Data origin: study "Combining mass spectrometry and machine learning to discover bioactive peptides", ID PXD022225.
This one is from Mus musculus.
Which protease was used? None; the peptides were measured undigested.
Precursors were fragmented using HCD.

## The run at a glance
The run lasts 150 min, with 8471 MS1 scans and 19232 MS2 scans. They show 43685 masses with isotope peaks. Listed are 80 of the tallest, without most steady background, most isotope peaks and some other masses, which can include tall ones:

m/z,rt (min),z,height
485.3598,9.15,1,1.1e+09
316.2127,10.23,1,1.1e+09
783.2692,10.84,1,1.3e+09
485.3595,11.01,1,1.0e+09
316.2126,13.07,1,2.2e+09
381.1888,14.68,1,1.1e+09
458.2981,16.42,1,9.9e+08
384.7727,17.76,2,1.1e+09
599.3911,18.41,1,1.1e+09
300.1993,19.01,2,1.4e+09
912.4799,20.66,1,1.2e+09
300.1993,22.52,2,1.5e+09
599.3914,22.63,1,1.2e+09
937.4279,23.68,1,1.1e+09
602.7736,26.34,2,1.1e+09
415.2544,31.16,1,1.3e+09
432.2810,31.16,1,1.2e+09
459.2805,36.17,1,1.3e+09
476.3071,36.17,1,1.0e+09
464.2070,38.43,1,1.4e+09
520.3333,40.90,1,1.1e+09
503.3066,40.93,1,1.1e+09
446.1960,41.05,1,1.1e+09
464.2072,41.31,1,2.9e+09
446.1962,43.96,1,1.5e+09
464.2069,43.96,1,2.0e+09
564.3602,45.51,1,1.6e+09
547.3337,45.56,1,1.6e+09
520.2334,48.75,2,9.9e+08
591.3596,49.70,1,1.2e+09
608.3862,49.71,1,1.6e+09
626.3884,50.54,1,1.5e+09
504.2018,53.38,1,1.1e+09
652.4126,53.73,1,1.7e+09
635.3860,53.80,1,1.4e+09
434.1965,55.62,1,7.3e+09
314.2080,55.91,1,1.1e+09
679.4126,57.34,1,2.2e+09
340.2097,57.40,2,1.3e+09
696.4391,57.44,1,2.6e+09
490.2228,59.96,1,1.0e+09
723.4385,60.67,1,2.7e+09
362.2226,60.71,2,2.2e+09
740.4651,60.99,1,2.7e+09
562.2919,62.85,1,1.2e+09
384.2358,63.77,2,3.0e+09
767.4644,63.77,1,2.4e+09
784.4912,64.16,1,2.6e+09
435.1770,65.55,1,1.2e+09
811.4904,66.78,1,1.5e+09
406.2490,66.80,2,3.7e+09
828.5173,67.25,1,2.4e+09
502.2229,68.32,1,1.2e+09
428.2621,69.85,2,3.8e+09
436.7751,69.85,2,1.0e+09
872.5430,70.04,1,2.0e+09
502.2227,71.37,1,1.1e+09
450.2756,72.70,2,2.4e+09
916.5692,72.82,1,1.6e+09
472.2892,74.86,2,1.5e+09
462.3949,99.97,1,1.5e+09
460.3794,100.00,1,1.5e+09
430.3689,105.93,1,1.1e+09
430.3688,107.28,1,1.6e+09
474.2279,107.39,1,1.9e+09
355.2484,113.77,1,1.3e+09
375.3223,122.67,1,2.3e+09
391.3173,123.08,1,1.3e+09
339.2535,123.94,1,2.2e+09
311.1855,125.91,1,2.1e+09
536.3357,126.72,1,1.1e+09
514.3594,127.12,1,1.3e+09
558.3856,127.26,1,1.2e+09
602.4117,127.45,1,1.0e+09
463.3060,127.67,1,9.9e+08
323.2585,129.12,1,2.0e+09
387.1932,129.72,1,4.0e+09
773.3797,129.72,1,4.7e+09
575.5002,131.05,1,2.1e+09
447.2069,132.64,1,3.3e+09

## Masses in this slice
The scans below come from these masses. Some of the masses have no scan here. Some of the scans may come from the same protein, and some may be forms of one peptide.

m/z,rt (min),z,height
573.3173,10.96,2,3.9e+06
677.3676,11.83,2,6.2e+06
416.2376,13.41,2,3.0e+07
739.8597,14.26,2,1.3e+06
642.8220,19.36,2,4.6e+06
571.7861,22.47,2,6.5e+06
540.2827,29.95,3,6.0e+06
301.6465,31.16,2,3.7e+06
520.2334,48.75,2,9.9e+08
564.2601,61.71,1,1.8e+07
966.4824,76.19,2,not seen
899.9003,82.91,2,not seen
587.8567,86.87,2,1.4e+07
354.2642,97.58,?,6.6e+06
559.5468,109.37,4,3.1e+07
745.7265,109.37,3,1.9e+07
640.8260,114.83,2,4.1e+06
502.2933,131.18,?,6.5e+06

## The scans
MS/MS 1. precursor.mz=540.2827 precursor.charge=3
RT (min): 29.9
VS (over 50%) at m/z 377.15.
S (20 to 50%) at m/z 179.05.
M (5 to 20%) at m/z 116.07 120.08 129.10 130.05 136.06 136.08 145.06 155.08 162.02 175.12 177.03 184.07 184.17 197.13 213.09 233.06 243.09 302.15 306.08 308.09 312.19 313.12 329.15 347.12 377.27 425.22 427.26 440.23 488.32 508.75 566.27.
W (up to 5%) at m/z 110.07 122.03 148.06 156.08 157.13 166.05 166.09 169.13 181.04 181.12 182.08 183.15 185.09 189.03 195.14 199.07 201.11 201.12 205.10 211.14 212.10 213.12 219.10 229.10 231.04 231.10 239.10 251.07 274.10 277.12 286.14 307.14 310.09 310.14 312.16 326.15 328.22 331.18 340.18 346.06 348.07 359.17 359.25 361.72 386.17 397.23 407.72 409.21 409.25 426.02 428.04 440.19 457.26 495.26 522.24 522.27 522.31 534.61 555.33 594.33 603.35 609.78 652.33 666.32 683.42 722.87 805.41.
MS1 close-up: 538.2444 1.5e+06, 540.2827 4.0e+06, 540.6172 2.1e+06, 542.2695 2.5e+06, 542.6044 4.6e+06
Identified fragments:
y1 +R 175.12
y4 +SIL 488.32
y5 +D 603.35
y7 +SD 805.41
b7²⁺ 407.72
b9²⁺ +SD 508.75
b10²⁺ +D 566.27
b11²⁺ +S 609.78
b12²⁺ +I 666.32
b13²⁺ +L 722.87
a2 157.13
parent-NH3³⁺ 534.61
Best hit: AIRRMGESDDSILR
Posterior probability: 0.90
Other contenders: none
From: Small ribosomal subunit protein eS21 (Rps21, Q9CQR2)

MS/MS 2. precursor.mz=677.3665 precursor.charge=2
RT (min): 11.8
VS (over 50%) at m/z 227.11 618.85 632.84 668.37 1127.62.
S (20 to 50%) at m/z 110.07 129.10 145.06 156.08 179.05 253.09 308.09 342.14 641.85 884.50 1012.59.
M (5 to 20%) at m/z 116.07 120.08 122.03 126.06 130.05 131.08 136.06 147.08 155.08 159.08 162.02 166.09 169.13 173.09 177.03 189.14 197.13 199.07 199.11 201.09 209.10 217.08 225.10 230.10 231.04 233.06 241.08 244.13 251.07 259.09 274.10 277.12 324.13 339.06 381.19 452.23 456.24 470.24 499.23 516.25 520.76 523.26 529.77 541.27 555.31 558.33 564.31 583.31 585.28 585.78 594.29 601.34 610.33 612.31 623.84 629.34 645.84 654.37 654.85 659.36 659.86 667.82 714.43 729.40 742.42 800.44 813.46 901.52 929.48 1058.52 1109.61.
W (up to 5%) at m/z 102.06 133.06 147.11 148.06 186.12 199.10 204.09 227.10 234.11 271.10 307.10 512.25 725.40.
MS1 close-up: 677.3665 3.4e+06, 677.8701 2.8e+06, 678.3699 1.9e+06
Identified fragments:
y2 +HA 227.11
y3 +D 342.14
y4 +K 470.24
y5 +A 541.27
y6 +A 612.31
y7 +I 725.40
b2 +SA 159.08
b5 +SNR 516.25
b6 +I 629.34
b7 +I 742.42
b8 +A 813.46
b9 +A 884.50
b10 +K 1012.59
b11 +D 1127.62
b11²⁺ 564.31
b12²⁺ +H 632.84
y2-H2O 209.10
y3-H2O 324.13
y4-H2O 452.23
y5-H2O 523.26
b5-NH3 499.23
b11-H2O 1109.61
b11-H2O²⁺ 555.31
b12-H2O²⁺ 623.84
a2 131.08
a6 601.34
a7 714.43
parent-H2O²⁺ 668.37
internal DH-CO 225.10
internal KD 244.13
internal DH 253.09
internal KDH 381.19
H immonium 110.07
Best hit: SASNRIIAAKDHA
Posterior probability: 0.98
Other contenders: none
From: Small ribosomal subunit protein eS21 (Rps21, Q9CQR2)

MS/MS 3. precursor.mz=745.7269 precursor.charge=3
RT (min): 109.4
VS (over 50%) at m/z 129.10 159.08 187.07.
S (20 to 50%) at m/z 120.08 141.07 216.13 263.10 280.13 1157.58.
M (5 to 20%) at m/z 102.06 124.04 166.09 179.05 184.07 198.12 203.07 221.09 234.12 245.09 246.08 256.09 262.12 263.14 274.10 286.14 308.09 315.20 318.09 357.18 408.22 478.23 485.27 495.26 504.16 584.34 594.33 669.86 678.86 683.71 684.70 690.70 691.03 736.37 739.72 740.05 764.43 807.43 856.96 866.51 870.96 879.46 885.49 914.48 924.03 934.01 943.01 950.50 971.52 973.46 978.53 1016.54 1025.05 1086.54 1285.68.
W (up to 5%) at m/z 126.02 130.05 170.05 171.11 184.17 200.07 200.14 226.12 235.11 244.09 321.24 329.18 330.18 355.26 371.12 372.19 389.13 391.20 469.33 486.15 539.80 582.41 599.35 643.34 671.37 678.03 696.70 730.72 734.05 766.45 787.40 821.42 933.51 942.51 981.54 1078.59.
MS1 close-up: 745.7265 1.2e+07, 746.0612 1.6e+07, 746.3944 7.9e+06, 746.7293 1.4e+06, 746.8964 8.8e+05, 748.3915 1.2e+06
Identified fragments:
y1 +F 166.09
y2 +N 280.13
y3 +K 408.22
y4 +S 495.26
y5 +V 594.33
y7 +GI 764.43
y8 +D 879.46
y9 +A 950.50
y10 +K 1078.59
y10²⁺ 539.80
y14²⁺ 766.45
y16²⁺ +SI 866.51
y17²⁺ +D 924.03
y18²⁺ +D 981.54
y19²⁺ +S 1025.05
y19³⁺ 683.71
b2 +GE 187.07
b3 +S 274.10
b4 +D 389.13
b5 +D 504.16
b9 973.46
b10 +L 1086.54
b11 +A 1157.58
b12 +K 1285.68
b12²⁺ 643.34
b13²⁺ +A 678.86
b14²⁺ +D 736.37
b16²⁺ +GI 821.42
b17²⁺ +V 870.96
b18²⁺ +S 914.48
b19²⁺ +K 978.53
y2-H2O 262.12
y2-NH3 263.10
y3-NH3 391.20
y4-NH3 478.23
y19-NH3²⁺ 1016.54
b3-H2O 256.09
b4-H2O 371.12
b5-H2O 486.15
b13-H2O²⁺ 669.86
a2 159.08
parent-H2O³⁺ 739.72
parent-NH3³⁺ 740.05
internal GI 171.11
internal SK-H2O 198.12
internal AK 200.14
internal SD 203.07
internal SK 216.13
internal ADG 244.09
internal DGI 286.14
internal VSK 315.20
internal SDD 318.09
internal SKN 330.18
internal ADGI 357.18
internal KADG 372.19
internal RLAK 469.33
E immonium 102.06
F immonium 120.08
Best hit: GESDDSILRLAKADGIVSKNF
Posterior probability: 0.99
Other contenders: none
From: Small ribosomal subunit protein eS21 (Rps21, Q9CQR2)

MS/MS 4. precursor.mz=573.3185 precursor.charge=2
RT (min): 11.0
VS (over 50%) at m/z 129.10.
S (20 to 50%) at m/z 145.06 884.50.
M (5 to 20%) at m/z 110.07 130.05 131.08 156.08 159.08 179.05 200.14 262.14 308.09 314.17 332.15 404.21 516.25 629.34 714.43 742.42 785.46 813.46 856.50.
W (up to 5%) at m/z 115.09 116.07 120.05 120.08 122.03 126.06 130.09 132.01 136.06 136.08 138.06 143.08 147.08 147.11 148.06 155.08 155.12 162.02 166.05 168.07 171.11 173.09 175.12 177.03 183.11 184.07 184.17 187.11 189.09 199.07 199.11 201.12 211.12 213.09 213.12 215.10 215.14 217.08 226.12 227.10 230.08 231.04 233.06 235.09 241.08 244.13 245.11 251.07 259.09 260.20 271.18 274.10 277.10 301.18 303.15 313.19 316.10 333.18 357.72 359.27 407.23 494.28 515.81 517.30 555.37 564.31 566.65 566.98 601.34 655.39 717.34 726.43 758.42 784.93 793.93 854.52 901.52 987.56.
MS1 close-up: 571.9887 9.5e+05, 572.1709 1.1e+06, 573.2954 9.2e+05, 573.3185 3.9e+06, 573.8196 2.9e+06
Compared with scan 2, the neutral mass is about 208.10 Da lighter. The peaks in common include that scan's b2, b5, b6, b7, b8 and b9. Shifted by that mass: that scan's y4 to 262.14 (y2 here), y5 to 333.18 (y3 here), y6 to 404.21 (y4 here), y7 to 517.30 (y5 here).
Identified fragments:
y2 +KD 262.14
y3 +A 333.18
y4 +A 404.21
y5 +I 517.30
y9 987.56
y9²⁺ 494.28
b2 +SA 159.08
b5 +SNR 516.25
b6 +I 629.34
b7 +I 742.42
b8 +A 813.46
b8²⁺ 407.23
b9 +A 884.50
y2-H2O 244.13
y2-NH3 245.11
a2 131.08
a6 601.34
a7 714.43
a8 785.46
a9 856.50
parent-H2O²⁺ 564.31
internal AAK 271.18
Best hit: SASNRIIAAKD
Posterior probability: 0.99
Other contenders: none
From: Small ribosomal subunit protein eS21 (Rps21, Q9CQR2)

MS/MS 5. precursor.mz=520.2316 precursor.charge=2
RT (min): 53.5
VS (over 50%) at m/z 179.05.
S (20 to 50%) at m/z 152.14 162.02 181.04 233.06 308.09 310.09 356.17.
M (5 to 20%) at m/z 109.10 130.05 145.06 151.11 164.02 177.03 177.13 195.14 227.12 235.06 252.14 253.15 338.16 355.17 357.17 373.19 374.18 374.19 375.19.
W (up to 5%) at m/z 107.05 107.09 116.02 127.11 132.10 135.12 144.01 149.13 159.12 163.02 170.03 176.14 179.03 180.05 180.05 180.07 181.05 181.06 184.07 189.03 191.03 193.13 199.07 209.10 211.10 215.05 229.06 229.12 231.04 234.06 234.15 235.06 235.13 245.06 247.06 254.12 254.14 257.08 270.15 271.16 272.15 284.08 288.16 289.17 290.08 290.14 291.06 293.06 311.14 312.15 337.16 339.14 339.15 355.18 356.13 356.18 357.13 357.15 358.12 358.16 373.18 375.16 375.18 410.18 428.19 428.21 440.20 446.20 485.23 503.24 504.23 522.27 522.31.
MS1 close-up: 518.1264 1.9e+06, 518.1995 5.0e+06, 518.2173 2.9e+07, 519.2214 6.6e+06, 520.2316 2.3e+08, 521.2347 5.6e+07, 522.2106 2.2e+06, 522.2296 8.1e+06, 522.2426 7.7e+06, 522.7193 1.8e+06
Identified fragments: -
Best hit: unidentified

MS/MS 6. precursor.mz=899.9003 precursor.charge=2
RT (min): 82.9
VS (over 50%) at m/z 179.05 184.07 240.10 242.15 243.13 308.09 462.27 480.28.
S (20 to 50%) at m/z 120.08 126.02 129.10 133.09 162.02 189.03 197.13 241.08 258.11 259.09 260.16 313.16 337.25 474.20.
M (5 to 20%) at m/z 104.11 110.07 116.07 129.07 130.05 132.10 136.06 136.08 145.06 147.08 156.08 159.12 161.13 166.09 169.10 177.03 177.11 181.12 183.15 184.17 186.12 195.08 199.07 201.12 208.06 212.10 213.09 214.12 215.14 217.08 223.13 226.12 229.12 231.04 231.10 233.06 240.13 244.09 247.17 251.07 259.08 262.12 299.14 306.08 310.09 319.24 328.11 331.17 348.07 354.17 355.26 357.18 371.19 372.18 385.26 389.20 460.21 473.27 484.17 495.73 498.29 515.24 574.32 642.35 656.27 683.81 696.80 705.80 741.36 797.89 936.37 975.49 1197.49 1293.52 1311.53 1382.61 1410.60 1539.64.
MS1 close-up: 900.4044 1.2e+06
Identified fragments:
y1 +I 132.10
y2 +Q 260.16
y3 +E 389.20
b2 +EE 259.09
b8 936.37
b10 +NF 1197.49
b11 +N 1311.53
b11²⁺ 656.27
b12 +V 1410.60
b12²⁺ 705.80
b13 +E 1539.64
y2-H2O 242.15
y2-NH3 243.13
y3-H2O 371.19
y3-NH3 372.18
b2-H2O 241.08
b3-H2O 328.11
b11-H2O 1293.52
b12-H2O²⁺ 696.80
a2 231.10
a12 1382.61
F immonium 120.08
Best hit: EESSSMERNFNVEQI
Posterior probability: 0.99
Other contenders: none
From: Major urinary protein 3 (Mup3, P04939)

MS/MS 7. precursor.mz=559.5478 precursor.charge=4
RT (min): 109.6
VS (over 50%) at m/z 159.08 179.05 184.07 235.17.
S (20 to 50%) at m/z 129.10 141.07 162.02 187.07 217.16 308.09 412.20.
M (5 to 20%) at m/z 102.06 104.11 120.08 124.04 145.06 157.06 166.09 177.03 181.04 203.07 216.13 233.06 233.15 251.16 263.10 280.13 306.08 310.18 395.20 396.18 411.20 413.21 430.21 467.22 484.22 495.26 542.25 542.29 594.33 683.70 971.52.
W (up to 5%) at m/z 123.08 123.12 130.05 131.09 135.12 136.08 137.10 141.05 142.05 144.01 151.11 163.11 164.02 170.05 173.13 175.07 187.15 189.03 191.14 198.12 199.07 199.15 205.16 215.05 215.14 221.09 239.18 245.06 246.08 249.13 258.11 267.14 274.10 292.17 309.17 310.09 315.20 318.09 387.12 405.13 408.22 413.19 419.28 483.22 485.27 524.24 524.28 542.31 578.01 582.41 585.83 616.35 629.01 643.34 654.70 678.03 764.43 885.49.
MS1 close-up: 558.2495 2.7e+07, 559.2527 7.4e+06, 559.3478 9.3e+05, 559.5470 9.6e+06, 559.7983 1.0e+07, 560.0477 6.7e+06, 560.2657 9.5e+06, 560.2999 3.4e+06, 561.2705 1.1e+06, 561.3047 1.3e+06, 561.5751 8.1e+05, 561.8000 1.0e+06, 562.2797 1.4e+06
Same neutral mass as scan 3, at another charge and at about the same time. The peaks in common include that scan's b12²⁺, y1, y2, y3, y4, y5, y7 and y19³⁺.
Identified fragments:
y1 +F 166.09
y2 +N 280.13
y3 +K 408.22
y4 +S 495.26
y5 +V 594.33
y7 +GI 764.43
y16³⁺ 578.01
y17³⁺ +D 616.35
y18³⁺ +D 654.70
y19³⁺ +S 683.70
b2 +GE 187.07
b3 +S 274.10
b12²⁺ 643.34
y2-NH3 263.10
a2 159.08
E immonium 102.06
F immonium 120.08
Best hit: GESDDSILRLAKADGIVSKNF
Posterior probability: 0.99
Other contenders: none
From: Small ribosomal subunit protein eS21 (Rps21, Q9CQR2)

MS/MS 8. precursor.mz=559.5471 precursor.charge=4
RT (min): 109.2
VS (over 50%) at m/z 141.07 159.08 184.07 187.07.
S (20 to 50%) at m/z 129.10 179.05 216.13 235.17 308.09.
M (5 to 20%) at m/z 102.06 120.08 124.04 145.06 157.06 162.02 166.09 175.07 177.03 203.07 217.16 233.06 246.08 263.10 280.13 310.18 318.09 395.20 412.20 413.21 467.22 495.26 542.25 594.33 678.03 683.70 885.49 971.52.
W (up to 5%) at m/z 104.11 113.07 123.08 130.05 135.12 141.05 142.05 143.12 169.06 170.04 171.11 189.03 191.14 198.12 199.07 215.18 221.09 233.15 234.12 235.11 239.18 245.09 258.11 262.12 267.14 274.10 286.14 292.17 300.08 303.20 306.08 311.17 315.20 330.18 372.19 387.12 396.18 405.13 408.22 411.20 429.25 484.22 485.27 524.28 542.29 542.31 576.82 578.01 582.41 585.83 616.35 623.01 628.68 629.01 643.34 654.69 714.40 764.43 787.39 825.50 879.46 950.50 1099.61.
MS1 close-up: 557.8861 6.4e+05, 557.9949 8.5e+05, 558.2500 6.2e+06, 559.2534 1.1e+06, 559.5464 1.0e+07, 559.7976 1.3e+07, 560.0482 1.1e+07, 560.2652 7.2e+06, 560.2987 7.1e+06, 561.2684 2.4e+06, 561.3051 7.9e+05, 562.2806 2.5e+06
Same neutral mass as scan 3, at another charge and at about the same time. The peaks in common include that scan's y2, y3, y4, y5, y7, y8, y9 and y19³⁺.
Identified fragments:
y1 +F 166.09
y2 +N 280.13
y3 +K 408.22
y4 +S 495.26
y5 +V 594.33
y7 +GI 764.43
y8 +D 879.46
y9 +A 950.50
y16³⁺ 578.01
y17³⁺ +D 616.35
y18³⁺ +D 654.69
y19³⁺ +S 683.70
b2 +GE 187.07
b3 +S 274.10
b12²⁺ 643.34
y2-H2O 262.12
y2-NH3 263.10
b2-H2O 169.06
a2 159.08
internal DGI 286.14
internal SDD-H2O 300.08
internal VSK 315.20
internal SDD 318.09
internal SKN 330.18
internal KADG 372.19
internal SDDS 405.13
internal VSKN 429.25
E immonium 102.06
F immonium 120.08
Best hit: GESDDSILRLAKADGIVSKNF
Posterior probability: 0.99
Other contenders: none
From: Small ribosomal subunit protein eS21 (Rps21, Q9CQR2)

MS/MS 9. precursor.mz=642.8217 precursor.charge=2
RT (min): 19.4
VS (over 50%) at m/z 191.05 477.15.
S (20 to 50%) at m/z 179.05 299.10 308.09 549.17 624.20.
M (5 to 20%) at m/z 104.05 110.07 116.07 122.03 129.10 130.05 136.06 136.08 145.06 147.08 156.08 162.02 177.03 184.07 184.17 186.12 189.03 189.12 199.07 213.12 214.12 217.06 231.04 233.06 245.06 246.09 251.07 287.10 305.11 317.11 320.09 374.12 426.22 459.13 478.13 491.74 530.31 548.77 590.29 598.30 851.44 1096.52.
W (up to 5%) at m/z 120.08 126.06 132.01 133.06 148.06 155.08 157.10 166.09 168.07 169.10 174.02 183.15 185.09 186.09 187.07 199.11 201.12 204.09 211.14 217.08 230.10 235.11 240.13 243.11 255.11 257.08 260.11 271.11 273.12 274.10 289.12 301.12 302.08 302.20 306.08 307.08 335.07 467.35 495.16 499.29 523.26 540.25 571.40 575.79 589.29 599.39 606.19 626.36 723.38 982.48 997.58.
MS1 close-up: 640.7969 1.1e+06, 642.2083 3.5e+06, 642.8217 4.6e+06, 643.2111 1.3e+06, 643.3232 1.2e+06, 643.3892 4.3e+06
Identified fragments:
y2 +VA 189.12
b5 523.26
b7 +SI 723.38
b8 +Q 851.44
b8²⁺ 426.22
b9 +M 982.48
b9²⁺ 491.74
b10 +N 1096.52
b10²⁺ 548.77
b11²⁺ +V 598.30
b10-NH3²⁺ 540.25
b11-H2O²⁺ 589.29
M immonium 104.05
H immonium 110.07
Best hit: AKDHASIQMNVA
Posterior probability: 0.90
Other contenders: none
From: Small ribosomal subunit protein eS21 (Rps21, Q9CQR2)

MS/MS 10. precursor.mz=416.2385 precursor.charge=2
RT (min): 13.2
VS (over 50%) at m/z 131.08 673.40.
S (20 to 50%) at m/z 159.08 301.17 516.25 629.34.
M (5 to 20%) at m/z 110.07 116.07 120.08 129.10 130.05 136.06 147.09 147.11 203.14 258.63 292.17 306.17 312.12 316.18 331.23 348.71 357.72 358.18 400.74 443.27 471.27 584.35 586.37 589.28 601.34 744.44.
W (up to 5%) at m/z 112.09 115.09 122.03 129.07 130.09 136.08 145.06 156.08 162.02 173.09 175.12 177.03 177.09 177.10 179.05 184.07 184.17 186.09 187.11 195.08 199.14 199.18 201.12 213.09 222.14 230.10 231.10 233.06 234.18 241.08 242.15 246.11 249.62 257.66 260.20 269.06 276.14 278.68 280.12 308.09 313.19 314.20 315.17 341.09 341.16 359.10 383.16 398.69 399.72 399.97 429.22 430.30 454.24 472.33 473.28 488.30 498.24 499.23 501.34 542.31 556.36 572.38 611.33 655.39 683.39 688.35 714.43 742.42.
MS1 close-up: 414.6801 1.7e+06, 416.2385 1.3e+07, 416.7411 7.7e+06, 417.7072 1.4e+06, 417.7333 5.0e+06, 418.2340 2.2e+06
Against scan 4, the neutral mass is about 314.16 Da lighter. Shared peaks include that scan's b2, b5, b6 and b7. Moved by the same mass: scan 4's y5 to 203.14 (y2 here), y9 to 673.40 (y6 here).
Identified fragments:
y2 +IA 203.14
y4 +RI 472.33
y5 +N 586.37
y6 +S 673.40
y7 +A 744.44
b2 +SA 159.08
b3 +S 246.11
b5 +NR 516.25
b5²⁺ 258.63
b6 +I 629.34
b6²⁺ 315.17
b7 +I 742.42
y6-H2O 655.39
b5-H2O 498.24
b5-NH3 499.23
b5-H2O²⁺ 249.62
b6-H2O 611.33
b6-H2O²⁺ 306.17
a2 131.08
a6 601.34
a7 714.43
internal SNR 358.18
internal ASNR 429.22
internal SNRI 471.27
R-NH3 immonium 112.09
Best hit: SASNRIIA
Posterior probability: 0.99
Other contenders: none
From: Small ribosomal subunit protein eS21 (Rps21, Q9CQR2)

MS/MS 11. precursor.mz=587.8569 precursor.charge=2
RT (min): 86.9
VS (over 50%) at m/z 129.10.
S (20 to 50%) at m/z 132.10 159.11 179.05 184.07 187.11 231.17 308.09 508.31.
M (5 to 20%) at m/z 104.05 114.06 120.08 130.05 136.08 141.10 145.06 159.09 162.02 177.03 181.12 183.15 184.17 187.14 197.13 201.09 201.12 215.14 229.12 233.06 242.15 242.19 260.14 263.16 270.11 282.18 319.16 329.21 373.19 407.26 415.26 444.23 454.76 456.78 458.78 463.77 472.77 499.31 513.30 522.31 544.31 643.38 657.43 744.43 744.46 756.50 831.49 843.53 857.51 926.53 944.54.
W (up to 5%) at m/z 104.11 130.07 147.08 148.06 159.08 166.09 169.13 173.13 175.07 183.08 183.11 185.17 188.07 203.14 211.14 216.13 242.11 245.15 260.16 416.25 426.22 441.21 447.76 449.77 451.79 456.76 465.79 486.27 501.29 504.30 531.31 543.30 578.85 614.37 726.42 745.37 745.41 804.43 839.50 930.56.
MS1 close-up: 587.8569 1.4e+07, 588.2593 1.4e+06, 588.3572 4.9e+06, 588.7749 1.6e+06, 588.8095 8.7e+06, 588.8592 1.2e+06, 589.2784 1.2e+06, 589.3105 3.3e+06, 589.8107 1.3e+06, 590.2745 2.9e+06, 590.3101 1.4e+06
Identified fragments:
y1 +L 132.10
y2 +V 231.17
b1 +(ac)-A 114.06
b2 +S 201.09
b5 +SKK 544.31
b6 +V 643.38
b7 +T 744.43
b8 +L 857.51
b9 +S 944.54
b9²⁺ 472.77
b10²⁺ +V 522.31
b2-H2O 183.08
b3-H2O 270.11
b7-H2O 726.42
b8-H2O 839.50
b9-H2O 926.53
b9-H2O²⁺ 463.77
b10-H2O²⁺ 513.30
parent-H2O²⁺ 578.85
Best hit: (ac)-ASSKKVTLSVL
Posterior probability: 0.99
Other contenders: none
From: Pirin (Pir, Q9D711)

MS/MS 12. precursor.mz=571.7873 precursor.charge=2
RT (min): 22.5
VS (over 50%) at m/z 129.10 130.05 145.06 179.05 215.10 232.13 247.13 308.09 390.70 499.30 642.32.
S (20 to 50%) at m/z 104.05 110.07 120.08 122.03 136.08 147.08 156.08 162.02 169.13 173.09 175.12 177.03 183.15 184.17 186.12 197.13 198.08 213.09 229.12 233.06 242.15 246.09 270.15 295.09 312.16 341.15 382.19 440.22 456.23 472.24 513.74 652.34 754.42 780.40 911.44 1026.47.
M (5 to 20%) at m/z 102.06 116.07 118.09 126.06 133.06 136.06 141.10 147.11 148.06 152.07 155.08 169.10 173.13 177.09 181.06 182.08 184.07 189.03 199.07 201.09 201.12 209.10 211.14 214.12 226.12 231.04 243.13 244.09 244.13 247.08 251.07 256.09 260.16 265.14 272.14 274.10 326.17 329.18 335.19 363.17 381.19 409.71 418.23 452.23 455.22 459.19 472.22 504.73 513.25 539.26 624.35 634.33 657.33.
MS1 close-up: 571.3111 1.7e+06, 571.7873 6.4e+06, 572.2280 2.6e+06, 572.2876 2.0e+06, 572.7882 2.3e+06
Identified fragments:
y1 +V 118.09
y2 +N 232.13
y3 +M 363.17
b2 +KD 244.13
b3 +H 381.19
b4 +A 452.23
b5 +S 539.26
b6 +I 652.34
b7 +Q 780.40
b7²⁺ 390.70
b8 +M 911.44
b8²⁺ 456.23
b9²⁺ +N 513.25
y2-H2O 214.12
y2-NH3 215.10
b2-H2O 226.12
b6-H2O 634.33
b7-NH3²⁺ 382.19
b9-NH3²⁺ 504.73
a6 624.35
internal SIQ 329.18
M immonium 104.05
H immonium 110.07
Best hit: KDHASIQMNV
Posterior probability: 0.99
Other contenders: none
From: Small ribosomal subunit protein eS21 (Rps21, Q9CQR2)

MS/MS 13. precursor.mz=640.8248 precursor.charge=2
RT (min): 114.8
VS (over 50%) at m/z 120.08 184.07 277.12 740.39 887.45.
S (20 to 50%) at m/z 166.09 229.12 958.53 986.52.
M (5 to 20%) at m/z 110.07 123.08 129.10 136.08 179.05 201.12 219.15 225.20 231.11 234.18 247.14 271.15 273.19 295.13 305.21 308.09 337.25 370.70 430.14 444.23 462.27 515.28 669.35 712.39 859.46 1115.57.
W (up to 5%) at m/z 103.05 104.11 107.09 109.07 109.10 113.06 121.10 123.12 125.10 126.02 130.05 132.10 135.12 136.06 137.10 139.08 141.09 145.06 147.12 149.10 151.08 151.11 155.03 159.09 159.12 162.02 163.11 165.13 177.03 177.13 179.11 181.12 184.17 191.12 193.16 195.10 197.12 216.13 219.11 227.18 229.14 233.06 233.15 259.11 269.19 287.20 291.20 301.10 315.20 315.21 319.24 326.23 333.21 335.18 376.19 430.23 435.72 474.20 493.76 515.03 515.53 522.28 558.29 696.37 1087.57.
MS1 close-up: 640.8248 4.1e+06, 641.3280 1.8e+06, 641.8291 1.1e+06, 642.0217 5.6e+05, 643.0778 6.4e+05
Identified fragments:
y1 +F 166.09
y2 +E 295.13
b2 +RN 271.15
b5 +PPG 522.28
b6 +F 669.35
b6²⁺ 335.18
b7 +A 740.39
b7²⁺ 370.70
b8 +F 887.45
b8²⁺ 444.23
b9 +V 986.52
b9²⁺ 493.76
b10 +E 1115.57
b10²⁺ 558.29
y2-H2O 277.12
y3-H2O 376.19
b8-NH3²⁺ 435.72
a7 712.39
a8 859.46
a9 958.53
a10 1087.57
internal FA-CO 191.12
internal VE-CO 201.12
internal FA 219.11
internal FV-CO 219.15
internal VE 229.12
internal FV 247.14
F immonium 120.08
Best hit: RNPPGFAFVEF
Posterior probability: 0.99
Other contenders: none
From: Serine/arginine-rich splicing factor 3 (Srsf3, P84104) (or a close relative)

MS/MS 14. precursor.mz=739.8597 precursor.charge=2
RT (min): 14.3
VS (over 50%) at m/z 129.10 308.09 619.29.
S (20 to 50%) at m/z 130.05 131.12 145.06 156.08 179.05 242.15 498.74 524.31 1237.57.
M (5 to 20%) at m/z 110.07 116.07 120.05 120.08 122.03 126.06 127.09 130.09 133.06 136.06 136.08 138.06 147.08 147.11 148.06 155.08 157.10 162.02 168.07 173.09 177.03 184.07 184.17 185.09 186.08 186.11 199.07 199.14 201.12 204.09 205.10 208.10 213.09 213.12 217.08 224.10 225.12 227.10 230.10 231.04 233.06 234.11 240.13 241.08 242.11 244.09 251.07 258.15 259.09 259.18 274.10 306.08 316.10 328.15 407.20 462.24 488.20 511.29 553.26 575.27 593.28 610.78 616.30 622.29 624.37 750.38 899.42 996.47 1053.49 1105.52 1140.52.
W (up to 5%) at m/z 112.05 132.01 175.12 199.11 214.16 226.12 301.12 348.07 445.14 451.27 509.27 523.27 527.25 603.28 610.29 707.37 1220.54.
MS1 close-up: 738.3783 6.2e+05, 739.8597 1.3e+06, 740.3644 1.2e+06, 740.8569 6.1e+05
Identified fragments:
y1 +N 133.06
y4 +PEE 488.20
y5 +K 616.30
y8 +PAD 899.42
y9 +P 996.47
y9²⁺ 498.74
y10 +G 1053.49
y10²⁺ 527.25
y11 +S 1140.52
y12 +P 1237.57
y12²⁺ 619.29
b2 +LQ 242.15
y2-H2O 244.09
y12-NH3 1220.54
y12-H2O²⁺ 610.29
y12-NH3²⁺ 610.78
b2-NH3 225.12
a2 214.16
internal PSG-H2O 224.10
internal PSG 242.11
internal PPADK 509.27
Best hit: LQPSGPPADKPEEN
Posterior probability: 0.99
Other contenders: none
From: Splicing factor 3B subunit 5 (Sf3b5, Q923D4)

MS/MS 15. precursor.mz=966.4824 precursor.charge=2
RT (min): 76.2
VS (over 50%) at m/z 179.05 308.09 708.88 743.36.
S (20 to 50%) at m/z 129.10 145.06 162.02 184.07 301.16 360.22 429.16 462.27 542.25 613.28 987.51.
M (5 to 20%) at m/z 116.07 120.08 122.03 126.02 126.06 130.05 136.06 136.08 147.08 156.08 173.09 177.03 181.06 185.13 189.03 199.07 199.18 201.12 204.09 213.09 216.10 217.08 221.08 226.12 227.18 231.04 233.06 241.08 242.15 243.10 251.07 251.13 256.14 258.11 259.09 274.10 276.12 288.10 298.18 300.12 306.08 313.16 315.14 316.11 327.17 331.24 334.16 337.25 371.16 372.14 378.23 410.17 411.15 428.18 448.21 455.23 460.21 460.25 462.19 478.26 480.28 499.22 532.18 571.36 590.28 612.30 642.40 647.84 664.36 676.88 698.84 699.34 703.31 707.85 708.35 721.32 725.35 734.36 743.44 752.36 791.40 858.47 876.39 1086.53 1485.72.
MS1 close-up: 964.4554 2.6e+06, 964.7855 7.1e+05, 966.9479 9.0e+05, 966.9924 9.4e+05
Identified fragments:
y2 +SD 221.08
y3 +I 334.16
b5 571.36
b6 +A 642.40
b7 +T 743.44
b8 +D 858.47
b9 +E 987.51
b13²⁺ 707.85
b14 +A 1485.72
b14²⁺ 743.36
b13-H2O²⁺ 698.84
b14-H2O²⁺ 734.36
b15-NH3²⁺ 791.40
b13-H2O²⁺ 13C 699.34
b13²⁺ 13C 708.35
Best hit: RVTTIATDEPDSQALISD
Posterior probability: 0.99
Other contenders: none
From: V-set and immunoglobulin domain containing 4 (Vsig4, F6TUL9)

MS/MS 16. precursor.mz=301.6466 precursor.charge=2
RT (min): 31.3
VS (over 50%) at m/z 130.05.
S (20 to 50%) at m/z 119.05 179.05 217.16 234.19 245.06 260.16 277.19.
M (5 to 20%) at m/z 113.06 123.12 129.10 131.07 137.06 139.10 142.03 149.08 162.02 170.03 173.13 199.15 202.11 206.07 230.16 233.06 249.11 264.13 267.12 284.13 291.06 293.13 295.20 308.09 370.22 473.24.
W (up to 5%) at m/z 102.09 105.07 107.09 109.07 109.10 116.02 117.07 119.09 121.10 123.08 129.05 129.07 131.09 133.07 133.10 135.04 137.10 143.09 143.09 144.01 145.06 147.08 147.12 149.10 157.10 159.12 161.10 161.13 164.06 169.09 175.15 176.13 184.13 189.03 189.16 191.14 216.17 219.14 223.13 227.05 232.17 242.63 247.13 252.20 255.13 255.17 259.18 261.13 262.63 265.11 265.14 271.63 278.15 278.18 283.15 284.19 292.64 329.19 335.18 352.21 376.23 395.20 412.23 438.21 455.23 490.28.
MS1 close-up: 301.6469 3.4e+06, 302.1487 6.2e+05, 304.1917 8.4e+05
Identified fragments: -
Best hit: none found

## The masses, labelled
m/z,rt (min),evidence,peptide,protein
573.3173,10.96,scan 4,SASNRIIAAKD,Rps21
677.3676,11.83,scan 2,SASNRIIAAKDHA,Rps21
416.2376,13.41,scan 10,SASNRIIA,Rps21
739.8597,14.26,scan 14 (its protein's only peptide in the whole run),LQPSGPPADKPEEN,Sf3b5 (rests on one peptide)
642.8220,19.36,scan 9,AKDHASIQMNVA,Rps21
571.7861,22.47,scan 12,KDHASIQMNV,Rps21
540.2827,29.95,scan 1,AIRRMGESDDSILR,Rps21
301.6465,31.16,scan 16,unassigned,-
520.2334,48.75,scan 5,unassigned,-
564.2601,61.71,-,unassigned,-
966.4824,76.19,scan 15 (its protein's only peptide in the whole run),RVTTIATDEPDSQALISD,Vsig4 (rests on one peptide)
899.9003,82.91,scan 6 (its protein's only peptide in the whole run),EESSSMERNFNVEQI,Mup3 (rests on one peptide)
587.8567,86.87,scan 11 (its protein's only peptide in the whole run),(ac)-ASSKKVTLSVL,Pir (rests on one peptide)
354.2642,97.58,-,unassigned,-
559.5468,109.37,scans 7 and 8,GESDDSILRLAKADGIVSKNF,Rps21
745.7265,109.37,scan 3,GESDDSILRLAKADGIVSKNF,Rps21
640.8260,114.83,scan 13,RNPPGFAFVEF,Srsf3 (or a close relative)
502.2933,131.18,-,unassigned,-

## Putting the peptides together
- Scans 1, 2, 3, 4, 7, 8, 9, 10 and 12: 7 peptides of Small ribosomal subunit protein eS21 (Rps21, Q9CQR2). These scans cover residues 18-37 and 58-83 of its 83 residues.